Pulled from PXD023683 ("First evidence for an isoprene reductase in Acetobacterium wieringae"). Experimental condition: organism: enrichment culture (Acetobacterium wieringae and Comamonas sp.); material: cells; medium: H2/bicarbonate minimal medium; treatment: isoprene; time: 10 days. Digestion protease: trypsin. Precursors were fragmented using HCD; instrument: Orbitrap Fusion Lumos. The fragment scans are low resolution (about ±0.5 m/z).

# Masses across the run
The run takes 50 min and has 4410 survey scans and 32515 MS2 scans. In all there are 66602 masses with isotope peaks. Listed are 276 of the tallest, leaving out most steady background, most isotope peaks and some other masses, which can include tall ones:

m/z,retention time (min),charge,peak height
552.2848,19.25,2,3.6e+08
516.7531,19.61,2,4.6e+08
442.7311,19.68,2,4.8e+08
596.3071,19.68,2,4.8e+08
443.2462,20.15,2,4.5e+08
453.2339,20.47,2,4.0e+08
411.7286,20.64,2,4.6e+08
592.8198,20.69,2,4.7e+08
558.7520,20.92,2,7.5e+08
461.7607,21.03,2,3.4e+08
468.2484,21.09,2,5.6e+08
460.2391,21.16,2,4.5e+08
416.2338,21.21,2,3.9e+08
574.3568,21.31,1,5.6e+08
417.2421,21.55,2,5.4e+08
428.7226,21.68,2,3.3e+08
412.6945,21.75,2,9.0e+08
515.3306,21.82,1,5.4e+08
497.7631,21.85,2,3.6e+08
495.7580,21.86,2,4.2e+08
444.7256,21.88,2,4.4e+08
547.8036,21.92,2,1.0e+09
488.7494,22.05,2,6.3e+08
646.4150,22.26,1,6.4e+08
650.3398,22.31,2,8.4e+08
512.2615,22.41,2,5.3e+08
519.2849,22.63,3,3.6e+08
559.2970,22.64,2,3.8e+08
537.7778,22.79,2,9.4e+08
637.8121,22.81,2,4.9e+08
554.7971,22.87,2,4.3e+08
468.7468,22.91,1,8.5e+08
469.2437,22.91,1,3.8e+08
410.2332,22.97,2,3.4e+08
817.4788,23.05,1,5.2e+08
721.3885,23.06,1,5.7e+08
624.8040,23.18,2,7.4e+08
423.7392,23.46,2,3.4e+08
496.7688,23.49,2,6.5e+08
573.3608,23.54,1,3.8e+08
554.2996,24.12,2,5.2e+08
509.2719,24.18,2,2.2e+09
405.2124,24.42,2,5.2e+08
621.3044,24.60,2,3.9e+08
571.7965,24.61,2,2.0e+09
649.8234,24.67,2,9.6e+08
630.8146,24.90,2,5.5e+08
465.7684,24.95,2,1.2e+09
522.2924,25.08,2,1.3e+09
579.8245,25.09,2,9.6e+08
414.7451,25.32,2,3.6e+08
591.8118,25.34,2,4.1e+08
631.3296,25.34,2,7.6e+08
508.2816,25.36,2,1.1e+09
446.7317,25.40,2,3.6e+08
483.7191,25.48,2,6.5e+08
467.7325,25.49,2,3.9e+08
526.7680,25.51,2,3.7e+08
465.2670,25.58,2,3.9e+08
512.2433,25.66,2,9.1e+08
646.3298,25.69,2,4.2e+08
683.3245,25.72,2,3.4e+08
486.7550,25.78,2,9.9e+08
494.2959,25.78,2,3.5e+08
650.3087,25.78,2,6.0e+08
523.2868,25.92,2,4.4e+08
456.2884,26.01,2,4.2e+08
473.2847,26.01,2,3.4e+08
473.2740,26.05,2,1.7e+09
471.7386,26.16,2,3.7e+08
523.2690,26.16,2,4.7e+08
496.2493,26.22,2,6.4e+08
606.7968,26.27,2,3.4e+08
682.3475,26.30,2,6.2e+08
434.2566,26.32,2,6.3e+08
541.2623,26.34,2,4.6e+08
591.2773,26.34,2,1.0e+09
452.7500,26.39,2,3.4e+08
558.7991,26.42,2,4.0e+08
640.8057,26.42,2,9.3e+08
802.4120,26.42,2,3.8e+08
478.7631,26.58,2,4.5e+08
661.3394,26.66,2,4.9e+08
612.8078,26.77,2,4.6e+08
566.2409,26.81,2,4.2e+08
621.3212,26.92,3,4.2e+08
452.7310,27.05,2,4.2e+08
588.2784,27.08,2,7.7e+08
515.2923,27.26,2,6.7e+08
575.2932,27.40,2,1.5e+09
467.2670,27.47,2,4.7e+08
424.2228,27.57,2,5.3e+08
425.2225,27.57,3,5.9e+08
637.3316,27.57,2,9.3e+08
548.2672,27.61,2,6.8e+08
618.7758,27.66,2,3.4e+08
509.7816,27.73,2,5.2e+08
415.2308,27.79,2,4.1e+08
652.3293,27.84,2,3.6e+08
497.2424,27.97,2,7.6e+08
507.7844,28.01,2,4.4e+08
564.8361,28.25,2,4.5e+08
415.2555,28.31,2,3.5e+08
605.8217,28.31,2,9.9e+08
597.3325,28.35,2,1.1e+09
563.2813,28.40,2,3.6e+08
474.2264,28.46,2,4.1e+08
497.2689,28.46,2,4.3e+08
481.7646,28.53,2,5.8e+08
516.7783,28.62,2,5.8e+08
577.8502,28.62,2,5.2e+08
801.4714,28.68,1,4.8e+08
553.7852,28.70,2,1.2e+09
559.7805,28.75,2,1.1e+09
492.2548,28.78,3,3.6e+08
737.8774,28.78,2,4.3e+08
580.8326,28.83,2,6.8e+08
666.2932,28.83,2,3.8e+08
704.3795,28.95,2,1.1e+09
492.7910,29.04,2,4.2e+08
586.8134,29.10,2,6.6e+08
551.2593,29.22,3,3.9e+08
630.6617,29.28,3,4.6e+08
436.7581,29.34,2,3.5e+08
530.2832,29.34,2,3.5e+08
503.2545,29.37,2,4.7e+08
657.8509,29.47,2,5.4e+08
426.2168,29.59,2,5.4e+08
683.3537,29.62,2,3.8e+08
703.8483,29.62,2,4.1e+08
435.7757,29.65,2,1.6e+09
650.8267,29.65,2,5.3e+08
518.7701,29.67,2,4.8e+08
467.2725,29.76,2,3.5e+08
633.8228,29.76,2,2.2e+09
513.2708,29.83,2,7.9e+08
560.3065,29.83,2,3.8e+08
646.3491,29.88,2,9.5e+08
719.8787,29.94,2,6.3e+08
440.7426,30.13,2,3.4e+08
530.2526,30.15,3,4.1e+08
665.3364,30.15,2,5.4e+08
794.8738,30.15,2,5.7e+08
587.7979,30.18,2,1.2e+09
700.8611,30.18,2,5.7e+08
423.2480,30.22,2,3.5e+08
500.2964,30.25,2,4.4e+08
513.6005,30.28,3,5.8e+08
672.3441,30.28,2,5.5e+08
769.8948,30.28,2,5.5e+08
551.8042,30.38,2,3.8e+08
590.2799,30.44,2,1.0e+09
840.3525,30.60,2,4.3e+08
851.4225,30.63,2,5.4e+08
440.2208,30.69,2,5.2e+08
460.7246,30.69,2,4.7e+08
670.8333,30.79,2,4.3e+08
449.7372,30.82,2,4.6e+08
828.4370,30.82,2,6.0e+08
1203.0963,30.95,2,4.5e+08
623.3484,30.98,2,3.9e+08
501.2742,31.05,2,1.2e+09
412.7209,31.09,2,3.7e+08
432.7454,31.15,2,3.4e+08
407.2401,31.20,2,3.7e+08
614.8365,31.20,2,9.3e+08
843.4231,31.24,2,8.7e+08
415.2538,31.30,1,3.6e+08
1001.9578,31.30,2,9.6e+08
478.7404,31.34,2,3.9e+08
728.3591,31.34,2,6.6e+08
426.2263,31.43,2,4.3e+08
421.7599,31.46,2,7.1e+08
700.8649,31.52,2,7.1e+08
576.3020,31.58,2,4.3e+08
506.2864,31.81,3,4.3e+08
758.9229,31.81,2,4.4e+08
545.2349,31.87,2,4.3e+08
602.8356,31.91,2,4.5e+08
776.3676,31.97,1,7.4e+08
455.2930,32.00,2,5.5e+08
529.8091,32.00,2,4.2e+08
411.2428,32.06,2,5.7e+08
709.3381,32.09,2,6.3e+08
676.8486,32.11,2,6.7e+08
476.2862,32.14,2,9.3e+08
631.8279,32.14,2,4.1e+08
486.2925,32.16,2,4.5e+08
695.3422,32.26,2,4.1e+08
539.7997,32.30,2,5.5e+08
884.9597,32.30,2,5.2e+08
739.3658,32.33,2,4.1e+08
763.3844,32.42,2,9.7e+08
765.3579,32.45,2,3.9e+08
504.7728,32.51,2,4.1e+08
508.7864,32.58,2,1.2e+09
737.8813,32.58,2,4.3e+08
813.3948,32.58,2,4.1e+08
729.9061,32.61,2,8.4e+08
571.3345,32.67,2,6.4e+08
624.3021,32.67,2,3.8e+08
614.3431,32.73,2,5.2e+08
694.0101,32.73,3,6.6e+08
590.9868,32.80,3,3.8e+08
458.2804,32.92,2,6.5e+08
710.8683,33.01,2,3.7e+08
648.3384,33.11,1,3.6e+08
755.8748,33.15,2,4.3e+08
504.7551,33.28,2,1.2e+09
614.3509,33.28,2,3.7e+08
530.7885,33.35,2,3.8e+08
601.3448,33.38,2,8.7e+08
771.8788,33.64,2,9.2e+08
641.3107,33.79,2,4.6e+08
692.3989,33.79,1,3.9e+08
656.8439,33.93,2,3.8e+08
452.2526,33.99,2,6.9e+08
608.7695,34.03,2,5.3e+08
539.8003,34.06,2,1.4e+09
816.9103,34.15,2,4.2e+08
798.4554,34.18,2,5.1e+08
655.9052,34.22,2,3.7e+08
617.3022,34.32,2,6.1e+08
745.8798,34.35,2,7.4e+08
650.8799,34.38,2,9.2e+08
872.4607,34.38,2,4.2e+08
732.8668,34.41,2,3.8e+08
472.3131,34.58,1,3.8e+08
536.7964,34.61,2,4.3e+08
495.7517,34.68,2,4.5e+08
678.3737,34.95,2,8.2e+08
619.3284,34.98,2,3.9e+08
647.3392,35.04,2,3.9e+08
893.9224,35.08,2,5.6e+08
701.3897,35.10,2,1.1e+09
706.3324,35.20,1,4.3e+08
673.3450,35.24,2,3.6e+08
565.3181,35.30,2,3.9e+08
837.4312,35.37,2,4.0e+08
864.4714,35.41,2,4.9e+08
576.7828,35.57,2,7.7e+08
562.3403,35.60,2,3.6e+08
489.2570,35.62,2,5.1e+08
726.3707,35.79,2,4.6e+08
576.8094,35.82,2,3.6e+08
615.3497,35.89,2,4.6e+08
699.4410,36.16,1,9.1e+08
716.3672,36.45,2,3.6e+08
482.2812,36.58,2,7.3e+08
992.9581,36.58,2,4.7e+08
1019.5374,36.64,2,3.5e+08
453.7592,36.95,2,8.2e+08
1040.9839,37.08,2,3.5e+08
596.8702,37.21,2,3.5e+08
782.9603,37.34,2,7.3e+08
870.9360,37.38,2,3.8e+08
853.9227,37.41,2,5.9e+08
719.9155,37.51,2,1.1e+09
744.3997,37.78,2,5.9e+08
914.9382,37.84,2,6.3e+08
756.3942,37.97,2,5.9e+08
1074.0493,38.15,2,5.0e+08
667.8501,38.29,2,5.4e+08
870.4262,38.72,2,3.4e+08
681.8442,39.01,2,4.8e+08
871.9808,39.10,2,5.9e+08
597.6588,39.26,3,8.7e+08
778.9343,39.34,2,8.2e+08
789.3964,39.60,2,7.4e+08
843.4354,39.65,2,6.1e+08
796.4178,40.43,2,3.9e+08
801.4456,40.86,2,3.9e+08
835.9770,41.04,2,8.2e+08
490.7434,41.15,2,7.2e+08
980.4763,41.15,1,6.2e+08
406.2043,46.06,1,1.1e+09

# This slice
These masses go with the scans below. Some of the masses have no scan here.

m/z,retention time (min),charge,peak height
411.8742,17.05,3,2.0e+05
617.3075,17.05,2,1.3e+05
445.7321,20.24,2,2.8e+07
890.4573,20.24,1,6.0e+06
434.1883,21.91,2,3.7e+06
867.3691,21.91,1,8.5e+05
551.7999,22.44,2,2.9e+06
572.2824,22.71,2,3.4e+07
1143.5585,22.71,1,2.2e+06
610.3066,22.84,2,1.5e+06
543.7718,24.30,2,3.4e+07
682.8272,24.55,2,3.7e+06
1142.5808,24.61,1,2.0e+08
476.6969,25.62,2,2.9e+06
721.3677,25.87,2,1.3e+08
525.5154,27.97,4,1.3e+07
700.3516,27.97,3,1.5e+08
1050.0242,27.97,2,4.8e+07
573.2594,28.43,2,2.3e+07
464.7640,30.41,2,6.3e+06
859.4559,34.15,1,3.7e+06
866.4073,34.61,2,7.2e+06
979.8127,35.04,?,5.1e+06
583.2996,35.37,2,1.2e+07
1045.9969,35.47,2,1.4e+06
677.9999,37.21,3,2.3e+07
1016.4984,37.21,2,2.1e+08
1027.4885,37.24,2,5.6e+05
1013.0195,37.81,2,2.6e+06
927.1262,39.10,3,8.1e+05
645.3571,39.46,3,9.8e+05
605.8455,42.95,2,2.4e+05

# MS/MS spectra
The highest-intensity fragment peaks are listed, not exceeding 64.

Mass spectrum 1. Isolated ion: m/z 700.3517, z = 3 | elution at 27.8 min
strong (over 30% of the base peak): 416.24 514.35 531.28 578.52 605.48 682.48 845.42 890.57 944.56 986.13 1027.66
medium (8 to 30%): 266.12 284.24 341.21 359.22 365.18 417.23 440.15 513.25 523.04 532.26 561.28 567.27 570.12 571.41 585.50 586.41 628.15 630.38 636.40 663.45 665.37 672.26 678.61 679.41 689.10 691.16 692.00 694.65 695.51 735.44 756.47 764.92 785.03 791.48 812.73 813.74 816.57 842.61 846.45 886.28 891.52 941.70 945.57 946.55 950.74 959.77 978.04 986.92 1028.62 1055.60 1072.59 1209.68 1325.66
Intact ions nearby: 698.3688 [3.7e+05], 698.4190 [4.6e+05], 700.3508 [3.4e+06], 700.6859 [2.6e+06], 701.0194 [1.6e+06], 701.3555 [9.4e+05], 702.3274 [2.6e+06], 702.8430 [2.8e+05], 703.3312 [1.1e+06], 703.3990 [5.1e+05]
Annotation:
359.22 → y3+ +PDK
416.24 → y4+ +G
531.28 → y5+ +D
266.12 → y5++
630.38 → y6+ +V
845.42 → y8+ +TN
944.56 → y9+ +V
1072.59 → y10+ +Q
1209.68 → y11+ +H
605.48 → y11++
764.92 → y14++ +GYV
886.28 → y16++ +EL
950.74 → y17++ +E
986.13 → y18++ +A
571.41 → b5+
791.48 → b7+ +GY
890.57 → b8+ +V
1027.66 → b9+ +H
514.35 → b9++
578.52 → b10++ +Q
678.61 → b12++ +VT
735.44 → b13++ +N
785.03 → b14++ +V
842.61 → b15++ +D
341.21 → y3-H2O+
513.25 → y5-H2O+
694.65 → precursor-H2O+++
417.23 → y4+ isotope
532.26 → y5+ isotope
846.45 → y8+ isotope
891.52 → b8+ isotope
945.57 → y9+ isotope
1028.62 → b9+ isotope
Potential peptides: {"KAEELGYVHQVTNVDGPDK": 0.99}

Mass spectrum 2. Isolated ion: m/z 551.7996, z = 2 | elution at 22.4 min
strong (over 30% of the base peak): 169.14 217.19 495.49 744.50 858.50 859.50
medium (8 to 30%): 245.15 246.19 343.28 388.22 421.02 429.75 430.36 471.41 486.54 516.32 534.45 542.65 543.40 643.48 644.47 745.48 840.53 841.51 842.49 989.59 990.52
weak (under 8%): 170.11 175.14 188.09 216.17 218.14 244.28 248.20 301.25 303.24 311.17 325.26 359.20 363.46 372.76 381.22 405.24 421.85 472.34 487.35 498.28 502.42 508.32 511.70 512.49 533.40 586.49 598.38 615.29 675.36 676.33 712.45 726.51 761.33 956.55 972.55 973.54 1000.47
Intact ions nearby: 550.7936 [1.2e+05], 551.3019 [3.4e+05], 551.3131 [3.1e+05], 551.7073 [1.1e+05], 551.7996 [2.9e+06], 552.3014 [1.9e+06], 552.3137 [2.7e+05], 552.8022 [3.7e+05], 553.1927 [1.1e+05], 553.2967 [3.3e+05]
Annotation:
246.19 → y2+ +VK
343.28 → y3+ +P
471.41 → y4+ +K
586.49 → y5+ +D
643.48 → y6+ +G
744.50 → y7+ +T
372.76 → y7++
858.50 → y8+ +N
989.59 → y9+ +M
495.49 → y9++
245.15 → b2+ +LM
359.20 → b3+ +N
956.55 → b9+
325.26 → y3-H2O+
726.51 → y7-H2O+
841.51 → y8-NH3+
972.55 → y9-NH3+
486.54 → y9-H2O++
615.29 → b6-NH3+
217.19 → a2+
840.53 → y8-H2O+ or b8-NH3+
472.34 → y4+ isotope
644.47 → y6+ isotope
745.48 → y7+ isotope
842.49 → y8-NH3+ isotope
859.50 → y8+ isotope
973.54 → y9-NH3+ isotope
990.52 → y9+ isotope
Potential peptides: {"LMNTGDKPVK": 0.99}

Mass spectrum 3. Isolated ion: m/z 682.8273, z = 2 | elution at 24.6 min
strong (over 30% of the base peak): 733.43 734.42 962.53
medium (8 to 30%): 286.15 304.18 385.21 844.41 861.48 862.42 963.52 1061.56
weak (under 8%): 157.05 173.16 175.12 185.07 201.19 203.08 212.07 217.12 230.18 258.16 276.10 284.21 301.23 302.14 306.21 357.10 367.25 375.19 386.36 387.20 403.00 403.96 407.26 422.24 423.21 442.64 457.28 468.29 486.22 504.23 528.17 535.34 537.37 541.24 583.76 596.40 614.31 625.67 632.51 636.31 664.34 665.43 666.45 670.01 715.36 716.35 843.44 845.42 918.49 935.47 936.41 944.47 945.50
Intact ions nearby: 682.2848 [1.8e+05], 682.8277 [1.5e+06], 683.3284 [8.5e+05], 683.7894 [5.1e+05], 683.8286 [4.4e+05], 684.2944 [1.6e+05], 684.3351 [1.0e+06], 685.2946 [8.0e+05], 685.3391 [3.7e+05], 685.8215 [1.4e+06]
Annotation:
306.21 → y2+ +MR
407.26 → y3+ +T
535.34 → y4+ +Q
636.31 → y5+ +T
733.43 → y6+ +P
367.25 → y6++
861.48 → y7+ +Q
962.53 → y8+ +T
1061.56 → y9+ +V
203.08 → b2+ +SD
304.18 → b3+ +T
504.23 → b5+ +VT
715.36 → y6-H2O+
843.44 → y7-H2O+
844.41 → y7-NH3+
944.47 → y8-H2O+
945.50 → y8-NH3+
185.07 → b2-H2O+
286.15 → b3-H2O+
385.21 → b4-H2O+
486.22 → b5-H2O+
614.31 → b6-H2O+
276.10 → a3+
375.19 → a4+
386.36 → b4-H2O+ isotope
734.42 → y6+ isotope
845.42 → y7-NH3+ isotope
862.42 → y7+ isotope
963.52 → y8+ isotope
Potential peptides: {"SDTVTQPTQTMR": 0.99}

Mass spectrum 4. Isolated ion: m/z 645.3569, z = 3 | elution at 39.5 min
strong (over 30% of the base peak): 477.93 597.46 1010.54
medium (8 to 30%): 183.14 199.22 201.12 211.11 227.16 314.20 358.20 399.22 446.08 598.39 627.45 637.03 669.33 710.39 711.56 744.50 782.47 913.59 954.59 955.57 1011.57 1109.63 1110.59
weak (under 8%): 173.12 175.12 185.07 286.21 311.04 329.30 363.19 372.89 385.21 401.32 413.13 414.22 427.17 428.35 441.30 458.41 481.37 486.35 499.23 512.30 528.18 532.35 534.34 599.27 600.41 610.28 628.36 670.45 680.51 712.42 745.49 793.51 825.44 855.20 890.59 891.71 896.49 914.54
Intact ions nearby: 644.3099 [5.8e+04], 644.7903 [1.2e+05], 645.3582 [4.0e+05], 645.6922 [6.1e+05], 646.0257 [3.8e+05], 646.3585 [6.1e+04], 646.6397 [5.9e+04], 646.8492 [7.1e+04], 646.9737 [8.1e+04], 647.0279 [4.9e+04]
Annotation:
710.39 → y6+
896.49 → y8+ +AD
1010.54 → y9+ +N
227.16 → b2+ +LI
199.22 → a2+
399.22 → y3+ or b4+
1109.63 → b11+ or y10+
711.56 → y6+ isotope
1011.57 → y9+ isotope
Potential peptides: {"LITAIAELVNADPTLHDK": 0.99}

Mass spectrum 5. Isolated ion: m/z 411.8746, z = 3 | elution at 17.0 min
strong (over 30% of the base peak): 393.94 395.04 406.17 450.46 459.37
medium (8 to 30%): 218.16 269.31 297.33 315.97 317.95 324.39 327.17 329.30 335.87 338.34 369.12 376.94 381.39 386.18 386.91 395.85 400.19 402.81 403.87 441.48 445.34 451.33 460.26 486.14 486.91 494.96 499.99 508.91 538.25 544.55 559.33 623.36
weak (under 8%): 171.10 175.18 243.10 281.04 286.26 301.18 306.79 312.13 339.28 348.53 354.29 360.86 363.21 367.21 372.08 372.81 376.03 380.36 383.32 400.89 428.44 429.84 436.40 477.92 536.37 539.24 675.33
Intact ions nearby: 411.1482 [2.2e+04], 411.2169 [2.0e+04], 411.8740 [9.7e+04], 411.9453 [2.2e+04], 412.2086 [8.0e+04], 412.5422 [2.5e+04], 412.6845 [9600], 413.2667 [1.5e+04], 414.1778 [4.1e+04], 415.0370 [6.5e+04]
Annotation:
218.16 → y2+ +AK
445.34 → y4+ +QV
559.33 → y5+ +N
369.12 → y9+++
286.26 → b2+ +ER
538.25 → b4+ +HD
675.33 → b5+ +H
338.34 → b5++
459.37 → b7++ +NQ
508.91 → b8++ +V
329.30 → b5-H2O++
450.46 → b7-H2O++
395.04 → b6++ or a3+
539.24 → b4+ isotope
Potential peptides: {"ERHDHNQVAK": 0.99}

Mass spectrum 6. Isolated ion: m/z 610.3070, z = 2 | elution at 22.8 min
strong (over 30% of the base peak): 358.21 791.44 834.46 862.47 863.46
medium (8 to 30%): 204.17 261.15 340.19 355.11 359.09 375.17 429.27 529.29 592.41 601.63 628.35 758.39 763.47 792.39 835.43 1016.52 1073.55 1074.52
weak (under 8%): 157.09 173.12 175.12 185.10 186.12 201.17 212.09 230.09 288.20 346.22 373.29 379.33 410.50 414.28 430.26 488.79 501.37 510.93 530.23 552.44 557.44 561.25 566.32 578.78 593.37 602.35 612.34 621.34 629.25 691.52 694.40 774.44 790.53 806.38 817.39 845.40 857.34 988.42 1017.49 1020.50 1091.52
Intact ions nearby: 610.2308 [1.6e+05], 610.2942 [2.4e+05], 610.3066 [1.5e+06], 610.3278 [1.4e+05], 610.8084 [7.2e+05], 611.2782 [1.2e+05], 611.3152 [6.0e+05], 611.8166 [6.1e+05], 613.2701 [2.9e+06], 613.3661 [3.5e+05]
Annotation:
204.17 → y2+ +GK
261.15 → y3+ +G
358.21 → y4+ +P
429.27 → y5+ +A
592.41 → y6+ +Y
691.52 → y7+ +V
346.22 → y7++
806.38 → y8+ +D
414.28 → b3+ +RQE
529.29 → b4+ +D
628.35 → b5+ +V
791.44 → b6+ +Y
862.47 → b7+ +A
1016.52 → b9+ +PG
1073.55 → b10+ +G
340.19 → y4-H2O+
774.44 → b6-NH3+
845.40 → b7-NH3+
501.37 → a4+
834.46 → a7+
601.63 → precursor-H2O++
359.09 → y4+ isotope
430.26 → y5+ isotope
530.23 → b4+ isotope
629.25 → b5+ isotope
792.39 → b6+ isotope
863.46 → b7+ isotope
1017.49 → b9+ isotope
Potential peptides: {"RQEDVYAPGGK": 0.99}

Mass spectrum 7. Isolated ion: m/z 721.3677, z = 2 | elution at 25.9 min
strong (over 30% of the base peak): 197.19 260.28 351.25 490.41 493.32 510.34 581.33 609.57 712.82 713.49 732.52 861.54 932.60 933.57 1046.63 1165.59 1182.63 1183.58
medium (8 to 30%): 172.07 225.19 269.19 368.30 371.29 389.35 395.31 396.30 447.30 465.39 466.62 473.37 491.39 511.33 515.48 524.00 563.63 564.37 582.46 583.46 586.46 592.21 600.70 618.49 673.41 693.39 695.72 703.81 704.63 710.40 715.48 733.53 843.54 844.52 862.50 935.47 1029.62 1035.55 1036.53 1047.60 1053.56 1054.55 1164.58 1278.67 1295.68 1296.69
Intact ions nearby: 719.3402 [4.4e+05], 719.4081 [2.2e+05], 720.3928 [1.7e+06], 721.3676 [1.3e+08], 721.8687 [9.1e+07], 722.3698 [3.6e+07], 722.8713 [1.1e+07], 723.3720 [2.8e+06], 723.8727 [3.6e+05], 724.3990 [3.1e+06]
Annotation: no assignments
Potential peptides: no reliable match

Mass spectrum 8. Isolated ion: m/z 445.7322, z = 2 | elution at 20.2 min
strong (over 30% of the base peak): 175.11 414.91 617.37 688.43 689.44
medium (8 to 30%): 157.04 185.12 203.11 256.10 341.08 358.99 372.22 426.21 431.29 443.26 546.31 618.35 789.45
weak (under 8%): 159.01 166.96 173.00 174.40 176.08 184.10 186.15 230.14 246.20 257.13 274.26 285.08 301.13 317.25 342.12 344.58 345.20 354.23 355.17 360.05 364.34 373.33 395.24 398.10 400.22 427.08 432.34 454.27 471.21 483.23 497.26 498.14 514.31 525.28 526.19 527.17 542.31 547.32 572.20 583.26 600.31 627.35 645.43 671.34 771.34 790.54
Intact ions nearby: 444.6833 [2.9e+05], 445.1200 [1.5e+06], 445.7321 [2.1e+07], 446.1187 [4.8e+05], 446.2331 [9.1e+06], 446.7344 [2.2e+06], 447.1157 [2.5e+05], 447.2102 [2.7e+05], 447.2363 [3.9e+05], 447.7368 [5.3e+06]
Annotation:
317.25 → y3+ +AVK
431.29 → y4+ +N
546.31 → y5+ +D
617.37 → y6+ +A
688.43 → y7+ +A
789.45 → y8+ +T
395.24 → y8++
203.11 → b2+ +TT
274.26 → b3+ +A
345.20 → b4+ +A
600.31 → y6-NH3+
671.34 → y7-NH3+
771.34 → y8-H2O+
185.12 → b2-H2O+
256.10 → b3-H2O+
627.35 → b7-H2O+
175.11 → a2+
432.34 → y4+ isotope
547.32 → y5+ isotope
618.35 → y6+ isotope
689.44 → y7+ isotope
790.54 → y8+ isotope
Potential peptides: {"TTAADNAVK": 0.99}

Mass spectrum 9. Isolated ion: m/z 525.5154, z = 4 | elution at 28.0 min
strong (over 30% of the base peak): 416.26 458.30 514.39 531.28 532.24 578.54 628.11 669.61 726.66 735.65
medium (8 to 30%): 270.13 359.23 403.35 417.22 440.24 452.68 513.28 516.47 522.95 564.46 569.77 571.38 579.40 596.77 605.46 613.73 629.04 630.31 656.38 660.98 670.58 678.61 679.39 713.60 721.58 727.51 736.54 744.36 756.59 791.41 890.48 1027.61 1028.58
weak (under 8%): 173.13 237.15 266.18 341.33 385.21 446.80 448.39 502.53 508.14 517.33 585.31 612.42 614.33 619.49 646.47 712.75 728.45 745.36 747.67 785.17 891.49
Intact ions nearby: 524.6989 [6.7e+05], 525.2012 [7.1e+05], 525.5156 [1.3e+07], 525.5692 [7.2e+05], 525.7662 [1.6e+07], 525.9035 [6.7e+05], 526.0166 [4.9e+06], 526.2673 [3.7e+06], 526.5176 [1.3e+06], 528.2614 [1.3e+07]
Same neutral mass as scan 1, in a different charge state and at about the same time. The peaks in common include scan 1's b13++, b14++, y3+, y4+, y5+, y5++, y6+ and y11++.
Annotation:
359.23 → y3+ +PDK
416.26 → y4+ +G
531.28 → y5+ +D
266.18 → y5++
630.31 → y6+ +V
744.36 → y7+ +N
605.46 → y11++
458.30 → b4+
571.38 → b5+ +L
791.41 → b7+ +GY
890.48 → b8+ +V
1027.61 → b9+ +H
514.39 → b9++
578.54 → b10++ +Q
628.11 → b11++ +V
678.61 → b12++ +T
452.68 → b12+++
735.65 → b13++ +N
785.17 → b14++ +V
513.28 → y5-H2O+
612.42 → y6-H2O+
440.24 → b4-H2O+
669.61 → b12-H2O++
569.77 → b10-NH3++ or b10-H2O++
417.22 → y4+ isotope
532.24 → y5+ isotope
745.36 → y7+ isotope
891.49 → b8+ isotope
Potential peptides: {"KAEELGYVHQVTNVDGPDK": 0.99}

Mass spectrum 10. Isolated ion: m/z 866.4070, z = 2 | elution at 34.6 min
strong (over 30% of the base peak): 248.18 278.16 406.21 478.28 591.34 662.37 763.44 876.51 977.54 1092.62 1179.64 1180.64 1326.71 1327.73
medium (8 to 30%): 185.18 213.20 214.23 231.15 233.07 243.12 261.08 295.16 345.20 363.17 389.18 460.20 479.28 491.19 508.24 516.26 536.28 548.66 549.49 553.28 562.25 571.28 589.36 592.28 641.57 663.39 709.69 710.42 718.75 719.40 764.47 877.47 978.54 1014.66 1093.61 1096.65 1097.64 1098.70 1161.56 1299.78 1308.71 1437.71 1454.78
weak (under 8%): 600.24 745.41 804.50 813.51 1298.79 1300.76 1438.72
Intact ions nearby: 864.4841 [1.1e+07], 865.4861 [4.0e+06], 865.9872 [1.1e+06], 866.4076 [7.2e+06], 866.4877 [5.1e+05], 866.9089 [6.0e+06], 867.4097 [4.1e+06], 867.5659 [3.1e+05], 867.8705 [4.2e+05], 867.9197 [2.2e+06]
Annotation:
248.18 → y2+ +TK
363.17 → y3+ +D
478.28 → y4+ +D
591.34 → y5+ +I
662.37 → y6+ +A
763.44 → y7+ +T
876.51 → y8+ +L
977.54 → y9+ +T
1092.62 → y10+ +D
1179.64 → y11+ +S
1326.71 → y12+ +F
1454.78 → y13+ +Q
278.16 → b2+ +YN
406.21 → b3+ +Q
553.28 → b4+ +F
231.15 → y2-NH3+
345.20 → y3-H2O+
460.20 → y4-H2O+
745.41 → y7-H2O+
1161.56 → y11-H2O+
1308.71 → y12-H2O+
1437.71 → y13-NH3+
261.08 → b2-NH3+
389.18 → b3-NH3+
536.28 → b4-NH3+
479.28 → y4+ isotope
592.28 → y5+ isotope
663.39 → y6+ isotope
764.47 → y7+ isotope
877.47 → y8+ isotope
978.54 → y9+ isotope
1093.61 → y10+ isotope
1180.64 → y11+ isotope
1327.73 → y12+ isotope
1438.72 → y13-NH3+ isotope
Potential peptides: {"YNQFSDTLTAIDDTK": 0.99}

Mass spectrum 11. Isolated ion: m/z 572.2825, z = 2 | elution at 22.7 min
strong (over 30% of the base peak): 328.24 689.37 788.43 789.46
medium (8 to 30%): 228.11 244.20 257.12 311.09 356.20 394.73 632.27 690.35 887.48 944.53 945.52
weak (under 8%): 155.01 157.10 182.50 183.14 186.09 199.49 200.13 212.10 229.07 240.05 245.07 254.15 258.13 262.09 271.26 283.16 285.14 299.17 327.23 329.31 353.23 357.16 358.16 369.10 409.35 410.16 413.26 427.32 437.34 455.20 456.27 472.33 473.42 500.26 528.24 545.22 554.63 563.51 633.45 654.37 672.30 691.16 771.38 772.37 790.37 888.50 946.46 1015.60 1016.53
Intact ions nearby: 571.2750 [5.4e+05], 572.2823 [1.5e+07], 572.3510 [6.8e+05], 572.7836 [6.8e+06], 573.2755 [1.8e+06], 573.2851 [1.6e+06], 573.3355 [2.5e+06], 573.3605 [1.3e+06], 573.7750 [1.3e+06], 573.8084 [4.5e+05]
Annotation:
244.20 → y2+ +PK
472.33 → y4+ +NN
632.27 → y5+ +C(+57.02)
689.37 → y6+ +G
788.43 → y7+ +V
394.73 → y7++
887.48 → y8+ +V
944.53 → y9+ +G
1015.60 → y10+ +A
200.13 → b3+ +GAA
257.12 → b4+ +G
356.20 → b5+ +V
771.38 → y7-NH3+
437.34 → b6-H2O+
654.37 → b8-H2O+
328.24 → a5+
427.32 → a6+
357.16 → b5+ isotope
473.42 → y4+ isotope
633.45 → y5+ isotope
690.35 → y6+ isotope
772.37 → y7-NH3+ isotope
789.46 → y7+ isotope
888.50 → y8+ isotope
945.52 → y9+ isotope
Potential peptides: {"GAAGVVGC(+57.02)NNPK": 0.99}

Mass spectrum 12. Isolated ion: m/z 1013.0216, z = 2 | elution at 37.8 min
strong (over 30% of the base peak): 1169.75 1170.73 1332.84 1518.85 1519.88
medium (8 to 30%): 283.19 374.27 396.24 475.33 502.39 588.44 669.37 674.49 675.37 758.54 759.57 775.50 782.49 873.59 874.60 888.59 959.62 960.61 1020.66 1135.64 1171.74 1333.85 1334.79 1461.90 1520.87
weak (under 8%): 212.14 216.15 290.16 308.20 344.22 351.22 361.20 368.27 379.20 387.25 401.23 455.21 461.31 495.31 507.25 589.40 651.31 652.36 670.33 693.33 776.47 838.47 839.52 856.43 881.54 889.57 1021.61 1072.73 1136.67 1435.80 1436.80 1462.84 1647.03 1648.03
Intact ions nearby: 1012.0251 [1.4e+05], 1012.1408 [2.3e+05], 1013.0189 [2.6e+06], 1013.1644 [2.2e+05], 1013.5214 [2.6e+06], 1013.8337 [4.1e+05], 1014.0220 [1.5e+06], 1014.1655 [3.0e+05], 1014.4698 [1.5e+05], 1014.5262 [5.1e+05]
Annotation:
401.23 → y3+ +LIR
502.39 → y4+ +T
674.49 → y6+ +GD
775.50 → y7+ +T
888.59 → y8+ +L
959.62 → y9+ +A
1072.73 → y10+ +I
1169.75 → y11+ +P
1332.84 → y12+ +Y
1461.90 → y13+ +E
1518.85 → y14+ +G
1647.03 → y15+ +Q
308.20 → b3+ +YGS
379.20 → b4+ +A
507.25 → b5+ +Q
693.33 → b7+ +GE
856.43 → b8+ +Y
758.54 → y7-NH3+
290.16 → b3-H2O+
361.20 → b4-H2O+
675.37 → b7-H2O+
838.47 → b8-H2O+
351.22 → a4+
759.57 → y7-NH3+ isotope
776.47 → y7+ isotope
889.57 → y8+ isotope
960.61 → y9+ isotope
1170.73 → y11+ isotope
1333.85 → y12+ isotope
1462.84 → y13+ isotope
1519.88 → y14+ isotope
1648.03 → y15+ isotope
Potential peptides: {"YGSAQGEYPIALTGDTLIR": 0.99}

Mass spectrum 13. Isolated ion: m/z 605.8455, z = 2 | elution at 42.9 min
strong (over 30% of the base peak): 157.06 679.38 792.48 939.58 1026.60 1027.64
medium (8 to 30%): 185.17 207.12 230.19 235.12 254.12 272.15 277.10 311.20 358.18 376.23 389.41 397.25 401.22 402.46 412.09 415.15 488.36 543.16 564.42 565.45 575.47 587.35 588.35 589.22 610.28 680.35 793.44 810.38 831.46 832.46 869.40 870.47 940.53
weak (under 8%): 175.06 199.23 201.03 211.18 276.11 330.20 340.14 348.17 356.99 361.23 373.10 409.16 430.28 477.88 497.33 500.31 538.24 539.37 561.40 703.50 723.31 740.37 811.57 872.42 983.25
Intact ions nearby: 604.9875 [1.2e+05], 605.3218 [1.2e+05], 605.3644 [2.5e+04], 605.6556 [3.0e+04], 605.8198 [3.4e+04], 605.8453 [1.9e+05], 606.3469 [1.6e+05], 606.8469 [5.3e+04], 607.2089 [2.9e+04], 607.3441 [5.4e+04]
Annotation:
175.06 → y1+ +R
564.42 → y4+ +YII
679.38 → y5+ +D
340.14 → y5++
792.48 → y6+ +I
939.58 → y7+ +F
1026.60 → y8+ +S
185.17 → b2+ +AL
272.15 → b3+ +S
810.38 → b7+
561.40 → y9-H2O++
254.12 → b3-H2O+
157.06 → a2+
401.22 → b4-H2O+ or y3+
565.45 → y4+ isotope
680.35 → y5+ isotope
793.44 → y6+ isotope
811.57 → b7+ isotope
940.53 → y7+ isotope
1027.64 → y8+ isotope
Potential peptides: {"ALSFIDYIIR": 0.99}

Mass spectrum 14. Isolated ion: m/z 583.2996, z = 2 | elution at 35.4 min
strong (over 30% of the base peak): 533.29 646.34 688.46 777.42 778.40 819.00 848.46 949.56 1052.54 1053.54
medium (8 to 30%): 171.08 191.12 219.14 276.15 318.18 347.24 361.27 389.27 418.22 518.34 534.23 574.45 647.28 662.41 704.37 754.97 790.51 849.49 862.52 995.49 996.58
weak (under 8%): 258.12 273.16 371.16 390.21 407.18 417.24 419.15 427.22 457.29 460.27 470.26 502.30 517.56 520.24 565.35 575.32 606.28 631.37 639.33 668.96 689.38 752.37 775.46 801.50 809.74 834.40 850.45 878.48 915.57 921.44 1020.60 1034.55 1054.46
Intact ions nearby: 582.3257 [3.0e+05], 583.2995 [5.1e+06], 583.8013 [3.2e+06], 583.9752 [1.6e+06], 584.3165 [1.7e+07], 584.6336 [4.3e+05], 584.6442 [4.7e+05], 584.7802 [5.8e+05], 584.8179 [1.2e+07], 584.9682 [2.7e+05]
Annotation:
276.15 → y2+ +EK
347.24 → y3+ +A
418.22 → y4+ +A
533.29 → y5+ +D
646.34 → y6+ +I
777.42 → y7+ +M
848.46 → y8+ +A
995.49 → y9+ +F
1052.54 → y10+ +G
171.08 → b2+ +IG
318.18 → b3+ +F
389.27 → b4+ +A
520.24 → b5+ +M
1034.55 → y10-H2O+
371.16 → b4-H2O+
502.30 → b5-H2O+
801.50 → b8-H2O+
361.27 → a4+
574.45 → precursor-H2O++
390.21 → b4+ isotope
419.15 → y4+ isotope
534.23 → y5+ isotope
647.28 → y6+ isotope
778.40 → y7+ isotope
849.49 → y8+ isotope
996.58 → y9+ isotope
1053.54 → y10+ isotope
Potential peptides: {"IGFAMIDAAEK": 0.99}

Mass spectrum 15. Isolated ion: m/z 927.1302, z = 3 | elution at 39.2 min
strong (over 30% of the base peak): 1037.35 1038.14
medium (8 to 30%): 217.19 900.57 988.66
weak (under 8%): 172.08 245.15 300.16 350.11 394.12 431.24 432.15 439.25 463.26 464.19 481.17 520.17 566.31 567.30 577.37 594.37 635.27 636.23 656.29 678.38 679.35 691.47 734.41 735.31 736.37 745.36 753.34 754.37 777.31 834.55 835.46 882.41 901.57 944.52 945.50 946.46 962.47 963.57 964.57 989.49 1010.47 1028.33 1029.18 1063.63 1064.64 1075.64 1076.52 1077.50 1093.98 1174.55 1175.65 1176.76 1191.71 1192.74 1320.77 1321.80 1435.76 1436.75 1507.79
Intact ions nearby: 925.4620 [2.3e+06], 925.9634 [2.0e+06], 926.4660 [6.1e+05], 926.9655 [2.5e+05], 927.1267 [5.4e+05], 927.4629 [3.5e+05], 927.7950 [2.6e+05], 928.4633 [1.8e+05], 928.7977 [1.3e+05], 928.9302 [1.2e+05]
Annotation:
577.37 → y5+
900.57 → y8+ +PLI
1063.63 → y9+ +Y
1191.71 → y10+ +K
1320.77 → y11+ +E
1435.76 → y12+ +D
988.66 → y17++
1037.35 → y18++ +P
245.15 → b2+ +MI
431.24 → b4+ +AD
594.37 → b5+ +Y
217.19 → a2+
566.31 → a5+
1064.64 → y9+ isotope
1192.74 → y10+ isotope
1321.80 → y11+ isotope
Potential peptides: {"MIADYIPPEDQADEKYPLILMTGR": 0.99}

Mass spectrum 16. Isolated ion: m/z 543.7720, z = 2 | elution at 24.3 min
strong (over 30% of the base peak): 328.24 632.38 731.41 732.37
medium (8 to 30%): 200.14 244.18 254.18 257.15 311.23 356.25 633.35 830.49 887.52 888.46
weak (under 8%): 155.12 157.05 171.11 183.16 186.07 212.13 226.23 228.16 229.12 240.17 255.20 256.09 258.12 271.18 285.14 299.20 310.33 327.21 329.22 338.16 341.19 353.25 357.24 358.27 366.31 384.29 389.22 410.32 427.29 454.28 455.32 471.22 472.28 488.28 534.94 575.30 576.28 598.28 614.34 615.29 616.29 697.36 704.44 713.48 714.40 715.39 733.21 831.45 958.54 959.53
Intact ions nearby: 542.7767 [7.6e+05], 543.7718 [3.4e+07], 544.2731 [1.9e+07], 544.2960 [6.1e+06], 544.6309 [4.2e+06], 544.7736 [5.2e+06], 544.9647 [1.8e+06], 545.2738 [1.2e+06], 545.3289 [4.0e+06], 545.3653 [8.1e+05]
Relative to scan 11, the neutral mass is about 57.02 Da lighter. Recurring here: scan 11's b3+, b4+, b5+, y2+ and y4+. Moved by the same mass, divided by the ion's charge: scan 11's y5+ to 575.30, y6+ to 632.38, y7+ to 731.41, y7++ to 366.31, y8+ to 830.49.
Annotation:
244.18 → y2+ +PK
358.27 → y3+ +N
472.28 → y4+ +N
575.30 → y5+ +C
632.38 → y6+ +G
731.41 → y7+ +V
366.31 → y7++
830.49 → y8+ +V
887.52 → y9+ +G
958.54 → y10+ +A
200.14 → b3+ +GAA
257.15 → b4+ +G
356.25 → b5+ +V
226.23 → y2-H2O+
341.19 → y3-NH3+
454.28 → y4-H2O+
614.34 → y6-H2O+
714.40 → y7-NH3+
328.24 → a5+
427.29 → a6+
534.94 → precursor-H2O++
357.24 → b5+ isotope
576.28 → y5+ isotope
633.35 → y6+ isotope
715.39 → y7-NH3+ isotope
732.37 → y7+ isotope
831.45 → y8+ isotope
888.46 → y9+ isotope
959.53 → y10+ isotope
Potential peptides: {"GAAGVVGCNNPK": 0.99}

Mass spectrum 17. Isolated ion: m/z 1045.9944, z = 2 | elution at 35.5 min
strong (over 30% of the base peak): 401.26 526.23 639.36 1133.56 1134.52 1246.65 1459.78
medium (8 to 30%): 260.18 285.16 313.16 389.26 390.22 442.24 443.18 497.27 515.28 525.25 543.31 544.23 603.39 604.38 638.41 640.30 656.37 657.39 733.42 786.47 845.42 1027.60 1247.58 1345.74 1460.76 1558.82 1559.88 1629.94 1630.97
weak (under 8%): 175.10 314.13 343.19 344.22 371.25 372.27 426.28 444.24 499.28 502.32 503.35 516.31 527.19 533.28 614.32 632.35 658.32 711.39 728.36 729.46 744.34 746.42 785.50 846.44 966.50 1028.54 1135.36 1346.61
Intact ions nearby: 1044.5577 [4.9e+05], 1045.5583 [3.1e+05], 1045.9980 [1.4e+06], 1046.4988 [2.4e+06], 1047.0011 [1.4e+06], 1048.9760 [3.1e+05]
Annotation:
401.26 → y3+ +PER
516.31 → y4+ +D
744.34 → y6+ +VE
1133.56 → y9+ +PYE
1246.65 → y10+ +I
1345.74 → y11+ +V
1459.78 → y12+ +N
1558.82 → y13+ +V
1629.94 → y14+ +A
533.28 → b6+
632.35 → b7+ +V
746.42 → b8+ +N
845.42 → b9+ +V
499.28 → y4-NH3+
343.19 → b4-H2O+
344.22 → b4-NH3+
515.28 → b6-H2O+
614.32 → b7-H2O+
728.36 → b8-H2O+
729.46 → b8-NH3+
604.38 → a7+
1027.60 → a11+
846.44 → b9+ isotope
1134.52 → y9+ isotope
1247.58 → y10+ isotope
1346.61 → y11+ isotope
1460.76 → y12+ isotope
1559.88 → y13+ isotope
1630.97 → y14+ isotope
Potential peptides: {"DSSATAVNVIPYEVEDPER": 0.99}

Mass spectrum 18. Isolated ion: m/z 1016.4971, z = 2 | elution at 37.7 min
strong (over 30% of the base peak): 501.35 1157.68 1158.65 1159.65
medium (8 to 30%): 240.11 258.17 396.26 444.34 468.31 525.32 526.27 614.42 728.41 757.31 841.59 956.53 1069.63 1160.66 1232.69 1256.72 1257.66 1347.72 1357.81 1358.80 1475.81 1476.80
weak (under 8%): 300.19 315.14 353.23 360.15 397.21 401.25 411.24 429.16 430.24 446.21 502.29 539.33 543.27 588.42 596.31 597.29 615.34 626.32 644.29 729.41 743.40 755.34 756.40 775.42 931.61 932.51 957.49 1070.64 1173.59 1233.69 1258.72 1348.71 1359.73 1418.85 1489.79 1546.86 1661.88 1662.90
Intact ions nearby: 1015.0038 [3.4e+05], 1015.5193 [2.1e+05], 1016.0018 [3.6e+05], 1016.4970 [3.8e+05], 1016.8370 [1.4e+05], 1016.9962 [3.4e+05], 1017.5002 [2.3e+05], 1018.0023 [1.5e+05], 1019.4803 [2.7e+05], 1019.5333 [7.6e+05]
Annotation:
444.34 → y4+
501.35 → y5+ +G
728.41 → y7+ +NI
841.59 → y8+ +L
956.53 → y9+ +D
1069.63 → y10+ +L
1232.69 → y11+ +Y
1347.72 → y12+ +D
1475.81 → y14+ +GA
1546.86 → y15+ +A
1661.88 → y16+ +D
258.17 → b2+ +EQ
240.11 → b2-H2O+
353.23 → b3-H2O+
468.31 → b4-H2O+
539.33 → b5-H2O+
1173.59 → b11-H2O+
614.42 → y6+ or b6+
502.29 → y5+ isotope
729.41 → y7+ isotope
957.49 → y9+ isotope
1070.64 → y10+ isotope
1233.69 → y11+ isotope
1348.71 → y12+ isotope
1476.80 → y14+ isotope
1662.90 → y16+ isotope
Potential peptides: {"EQLDAGADYLDLNIGPAEK": 0.99}

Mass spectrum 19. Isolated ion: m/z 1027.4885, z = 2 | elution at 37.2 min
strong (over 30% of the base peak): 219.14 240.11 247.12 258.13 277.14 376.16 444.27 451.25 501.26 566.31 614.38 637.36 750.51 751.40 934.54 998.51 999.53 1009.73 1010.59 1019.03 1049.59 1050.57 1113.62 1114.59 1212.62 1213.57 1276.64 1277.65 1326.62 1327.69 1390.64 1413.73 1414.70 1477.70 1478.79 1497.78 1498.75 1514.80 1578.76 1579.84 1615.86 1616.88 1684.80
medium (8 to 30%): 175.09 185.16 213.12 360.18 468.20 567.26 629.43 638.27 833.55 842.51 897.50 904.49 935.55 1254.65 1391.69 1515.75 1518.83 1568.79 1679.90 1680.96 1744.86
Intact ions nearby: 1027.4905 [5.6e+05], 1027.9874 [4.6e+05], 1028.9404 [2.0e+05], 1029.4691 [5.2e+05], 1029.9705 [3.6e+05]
Relative to scan 18, this peptide measures about 21.98 Da heavier. The peaks in common include that scan's b2+, y4+ and y5+. Shifted by that mass: that scan's y11+ to 1254.65, y14+ to 1497.78, y15+ to 1568.79.
Annotation:
444.27 → y4+
501.26 → y5+ +G
1254.65 → y11+
1497.78 → y14+ +GAD
1568.79 → y15+ +A
842.51 → y16++ +D
258.13 → b2+ +EQ
1326.62 → b12+
833.55 → y16-H2O++
240.11 → b2-H2O+
468.20 → b4-H2O+
1679.90 → a16+
614.38 → y6+ or b6+
1327.69 → b12+ isotope
1498.75 → y14+ isotope
Potential peptides: {"EQLDAGADYLDLNIGPAEK, carrying a sodium ion in place of a proton (+21.982 Da) at an undetermined site": 0.90}

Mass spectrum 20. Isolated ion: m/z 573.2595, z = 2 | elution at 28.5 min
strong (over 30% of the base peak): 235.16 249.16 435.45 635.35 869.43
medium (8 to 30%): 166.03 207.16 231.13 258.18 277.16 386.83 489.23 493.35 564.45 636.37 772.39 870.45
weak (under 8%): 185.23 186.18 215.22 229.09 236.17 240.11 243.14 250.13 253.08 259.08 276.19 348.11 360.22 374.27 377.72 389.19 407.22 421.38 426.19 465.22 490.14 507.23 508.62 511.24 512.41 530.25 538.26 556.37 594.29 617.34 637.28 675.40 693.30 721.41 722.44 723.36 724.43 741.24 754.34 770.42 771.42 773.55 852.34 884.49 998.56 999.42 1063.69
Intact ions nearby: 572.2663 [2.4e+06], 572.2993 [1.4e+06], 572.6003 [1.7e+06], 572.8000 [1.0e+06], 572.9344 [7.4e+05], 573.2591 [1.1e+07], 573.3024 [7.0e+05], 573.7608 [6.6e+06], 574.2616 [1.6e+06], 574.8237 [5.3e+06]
Annotation:
276.19 → y2+ +EK
407.22 → y3+ +M
538.26 → y4+ +M
635.35 → y5+ +P
772.39 → y6+ +H
386.83 → y6++
869.43 → y7+ +P
435.45 → y7++
277.16 → b2+ +EF
374.27 → b3+ +P
511.24 → b4+ +H
999.42 → b8+
258.18 → y2-H2O+
389.19 → y3-H2O+
617.34 → y5-H2O+
754.34 → y6-H2O+
998.56 → y8-H2O+
493.35 → b4-H2O+
721.41 → b6-H2O+
249.16 → a2+
564.45 → precursor-H2O++
636.37 → y5+ isotope
722.44 → b6-H2O+ isotope
773.55 → y6+ isotope
Potential peptides: {"EFPHPMMEK": 0.99}

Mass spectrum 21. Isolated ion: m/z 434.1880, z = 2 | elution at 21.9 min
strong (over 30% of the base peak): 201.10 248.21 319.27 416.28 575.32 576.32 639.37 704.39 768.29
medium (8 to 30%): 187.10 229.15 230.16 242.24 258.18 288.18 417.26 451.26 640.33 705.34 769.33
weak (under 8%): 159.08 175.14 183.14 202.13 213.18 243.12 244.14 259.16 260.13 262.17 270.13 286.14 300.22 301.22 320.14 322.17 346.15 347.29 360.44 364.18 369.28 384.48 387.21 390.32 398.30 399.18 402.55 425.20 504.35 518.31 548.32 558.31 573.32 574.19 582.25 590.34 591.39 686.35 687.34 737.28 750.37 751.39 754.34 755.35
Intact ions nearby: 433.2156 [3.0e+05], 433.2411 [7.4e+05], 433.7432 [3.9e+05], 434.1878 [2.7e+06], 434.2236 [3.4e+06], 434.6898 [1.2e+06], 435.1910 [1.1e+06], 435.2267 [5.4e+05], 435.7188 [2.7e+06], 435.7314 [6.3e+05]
Annotation:
175.14 → y1+ +R
322.17 → y2+ +M(+15.99)
451.26 → y3+ +E
582.25 → y4+ +M
639.37 → y5+ +G
768.29 → y6+ +E
229.15 → b2+ +VE
286.14 → b3+ +G
417.26 → b4+ +M
750.37 → y6-H2O+
201.10 → a2+
258.18 → a3+
518.31 → a5+
640.33 → y5+ isotope
769.33 → y6+ isotope
Potential peptides: {"VEGMEM(+15.99)R": 0.99}

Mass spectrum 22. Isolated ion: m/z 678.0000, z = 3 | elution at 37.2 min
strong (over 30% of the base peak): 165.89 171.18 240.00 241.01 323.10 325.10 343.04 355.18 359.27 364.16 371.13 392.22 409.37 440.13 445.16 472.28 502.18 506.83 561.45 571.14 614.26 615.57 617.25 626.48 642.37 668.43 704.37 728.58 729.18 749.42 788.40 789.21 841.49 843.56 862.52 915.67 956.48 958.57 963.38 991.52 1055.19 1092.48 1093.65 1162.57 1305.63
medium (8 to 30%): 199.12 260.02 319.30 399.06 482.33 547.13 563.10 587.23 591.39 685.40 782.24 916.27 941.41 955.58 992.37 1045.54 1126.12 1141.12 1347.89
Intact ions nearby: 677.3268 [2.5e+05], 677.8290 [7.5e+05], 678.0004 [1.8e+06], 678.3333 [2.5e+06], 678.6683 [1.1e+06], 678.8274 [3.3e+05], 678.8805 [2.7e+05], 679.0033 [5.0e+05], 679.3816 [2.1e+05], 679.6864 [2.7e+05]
Annotation:
841.49 → y8+
956.48 → y9+ +D
617.25 → y11++ +YL
371.13 → b3+ +EQL
685.40 → b7+
963.38 → b9+ +DY
482.33 → b9++
843.56 → b16++
782.24 → b8-H2O+
587.23 → b11-H2O++
614.26 → b6+ or y6+
Potential peptides: {"EQLDAGADYLDLNIGPAEK": 0.90}

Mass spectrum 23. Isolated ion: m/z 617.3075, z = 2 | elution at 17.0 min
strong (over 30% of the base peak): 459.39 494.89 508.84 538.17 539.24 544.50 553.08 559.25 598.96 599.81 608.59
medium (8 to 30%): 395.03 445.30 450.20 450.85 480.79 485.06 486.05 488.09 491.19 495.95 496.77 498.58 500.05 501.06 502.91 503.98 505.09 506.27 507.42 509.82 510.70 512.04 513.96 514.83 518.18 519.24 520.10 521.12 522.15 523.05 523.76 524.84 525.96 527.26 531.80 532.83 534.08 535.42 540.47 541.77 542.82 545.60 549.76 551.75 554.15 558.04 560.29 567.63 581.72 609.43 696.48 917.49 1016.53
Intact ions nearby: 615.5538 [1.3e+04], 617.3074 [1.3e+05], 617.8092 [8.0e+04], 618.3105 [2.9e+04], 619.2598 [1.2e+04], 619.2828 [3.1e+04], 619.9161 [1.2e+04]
Same neutral mass as scan 5, in a different charge state and at about the same time. Recurring here: scan 5's b4+, b7++, b8++, y4+ and y5+.
Annotation:
445.30 → y4+
559.25 → y5+ +N
696.48 → y6+ +H
553.08 → y9++ +RHD
538.17 → b4+
917.49 → b7+ +HNQ
459.39 → b7++
1016.53 → b8+ +V
508.84 → b8++
544.50 → b9++ +A
521.12 → b4-NH3+
395.03 → a3+ or b6++
608.59 → precursor-H2O++
560.29 → y5+ isotope
Potential peptides: {"ERHDHNQVAK": 0.99}

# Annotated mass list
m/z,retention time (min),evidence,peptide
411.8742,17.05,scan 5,ERHDHNQVAK
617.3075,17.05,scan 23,ERHDHNQVAK
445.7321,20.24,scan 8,TTAADNAVK
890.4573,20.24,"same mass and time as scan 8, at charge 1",TTAADNAVK
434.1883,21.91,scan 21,VEGMEM(+15.99)R
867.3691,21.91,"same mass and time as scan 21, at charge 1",VEGMEM(+15.99)R
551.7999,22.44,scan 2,LMNTGDKPVK
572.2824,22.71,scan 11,GAAGVVGC(+57.02)NNPK
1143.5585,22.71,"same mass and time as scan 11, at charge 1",GAAGVVGC(+57.02)NNPK
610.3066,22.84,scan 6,RQEDVYAPGGK
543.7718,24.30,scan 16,GAAGVVGCNNPK
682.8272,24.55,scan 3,SDTVTQPTQTMR
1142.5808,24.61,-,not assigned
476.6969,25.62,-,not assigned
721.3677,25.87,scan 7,not assigned
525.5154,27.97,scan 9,KAEELGYVHQVTNVDGPDK
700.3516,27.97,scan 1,KAEELGYVHQVTNVDGPDK
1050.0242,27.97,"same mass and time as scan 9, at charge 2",KAEELGYVHQVTNVDGPDK
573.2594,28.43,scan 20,EFPHPMMEK
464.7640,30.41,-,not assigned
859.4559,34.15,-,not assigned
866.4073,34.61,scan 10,YNQFSDTLTAIDDTK
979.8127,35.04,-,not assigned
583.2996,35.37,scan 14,IGFAMIDAAEK
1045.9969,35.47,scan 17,DSSATAVNVIPYEVEDPER
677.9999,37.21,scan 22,EQLDAGADYLDLNIGPAEK
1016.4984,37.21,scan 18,EQLDAGADYLDLNIGPAEK
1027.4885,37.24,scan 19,EQLDAGADYLDLNIGPAEK + a sodium ion in place of a proton (+21.982 Da) (site open)
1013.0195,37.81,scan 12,YGSAQGEYPIALTGDTLIR
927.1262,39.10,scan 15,MIADYIPPEDQADEKYPLILMTGR
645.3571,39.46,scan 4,LITAIAELVNADPTLHDK
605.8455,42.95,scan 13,ALSFIDYIIR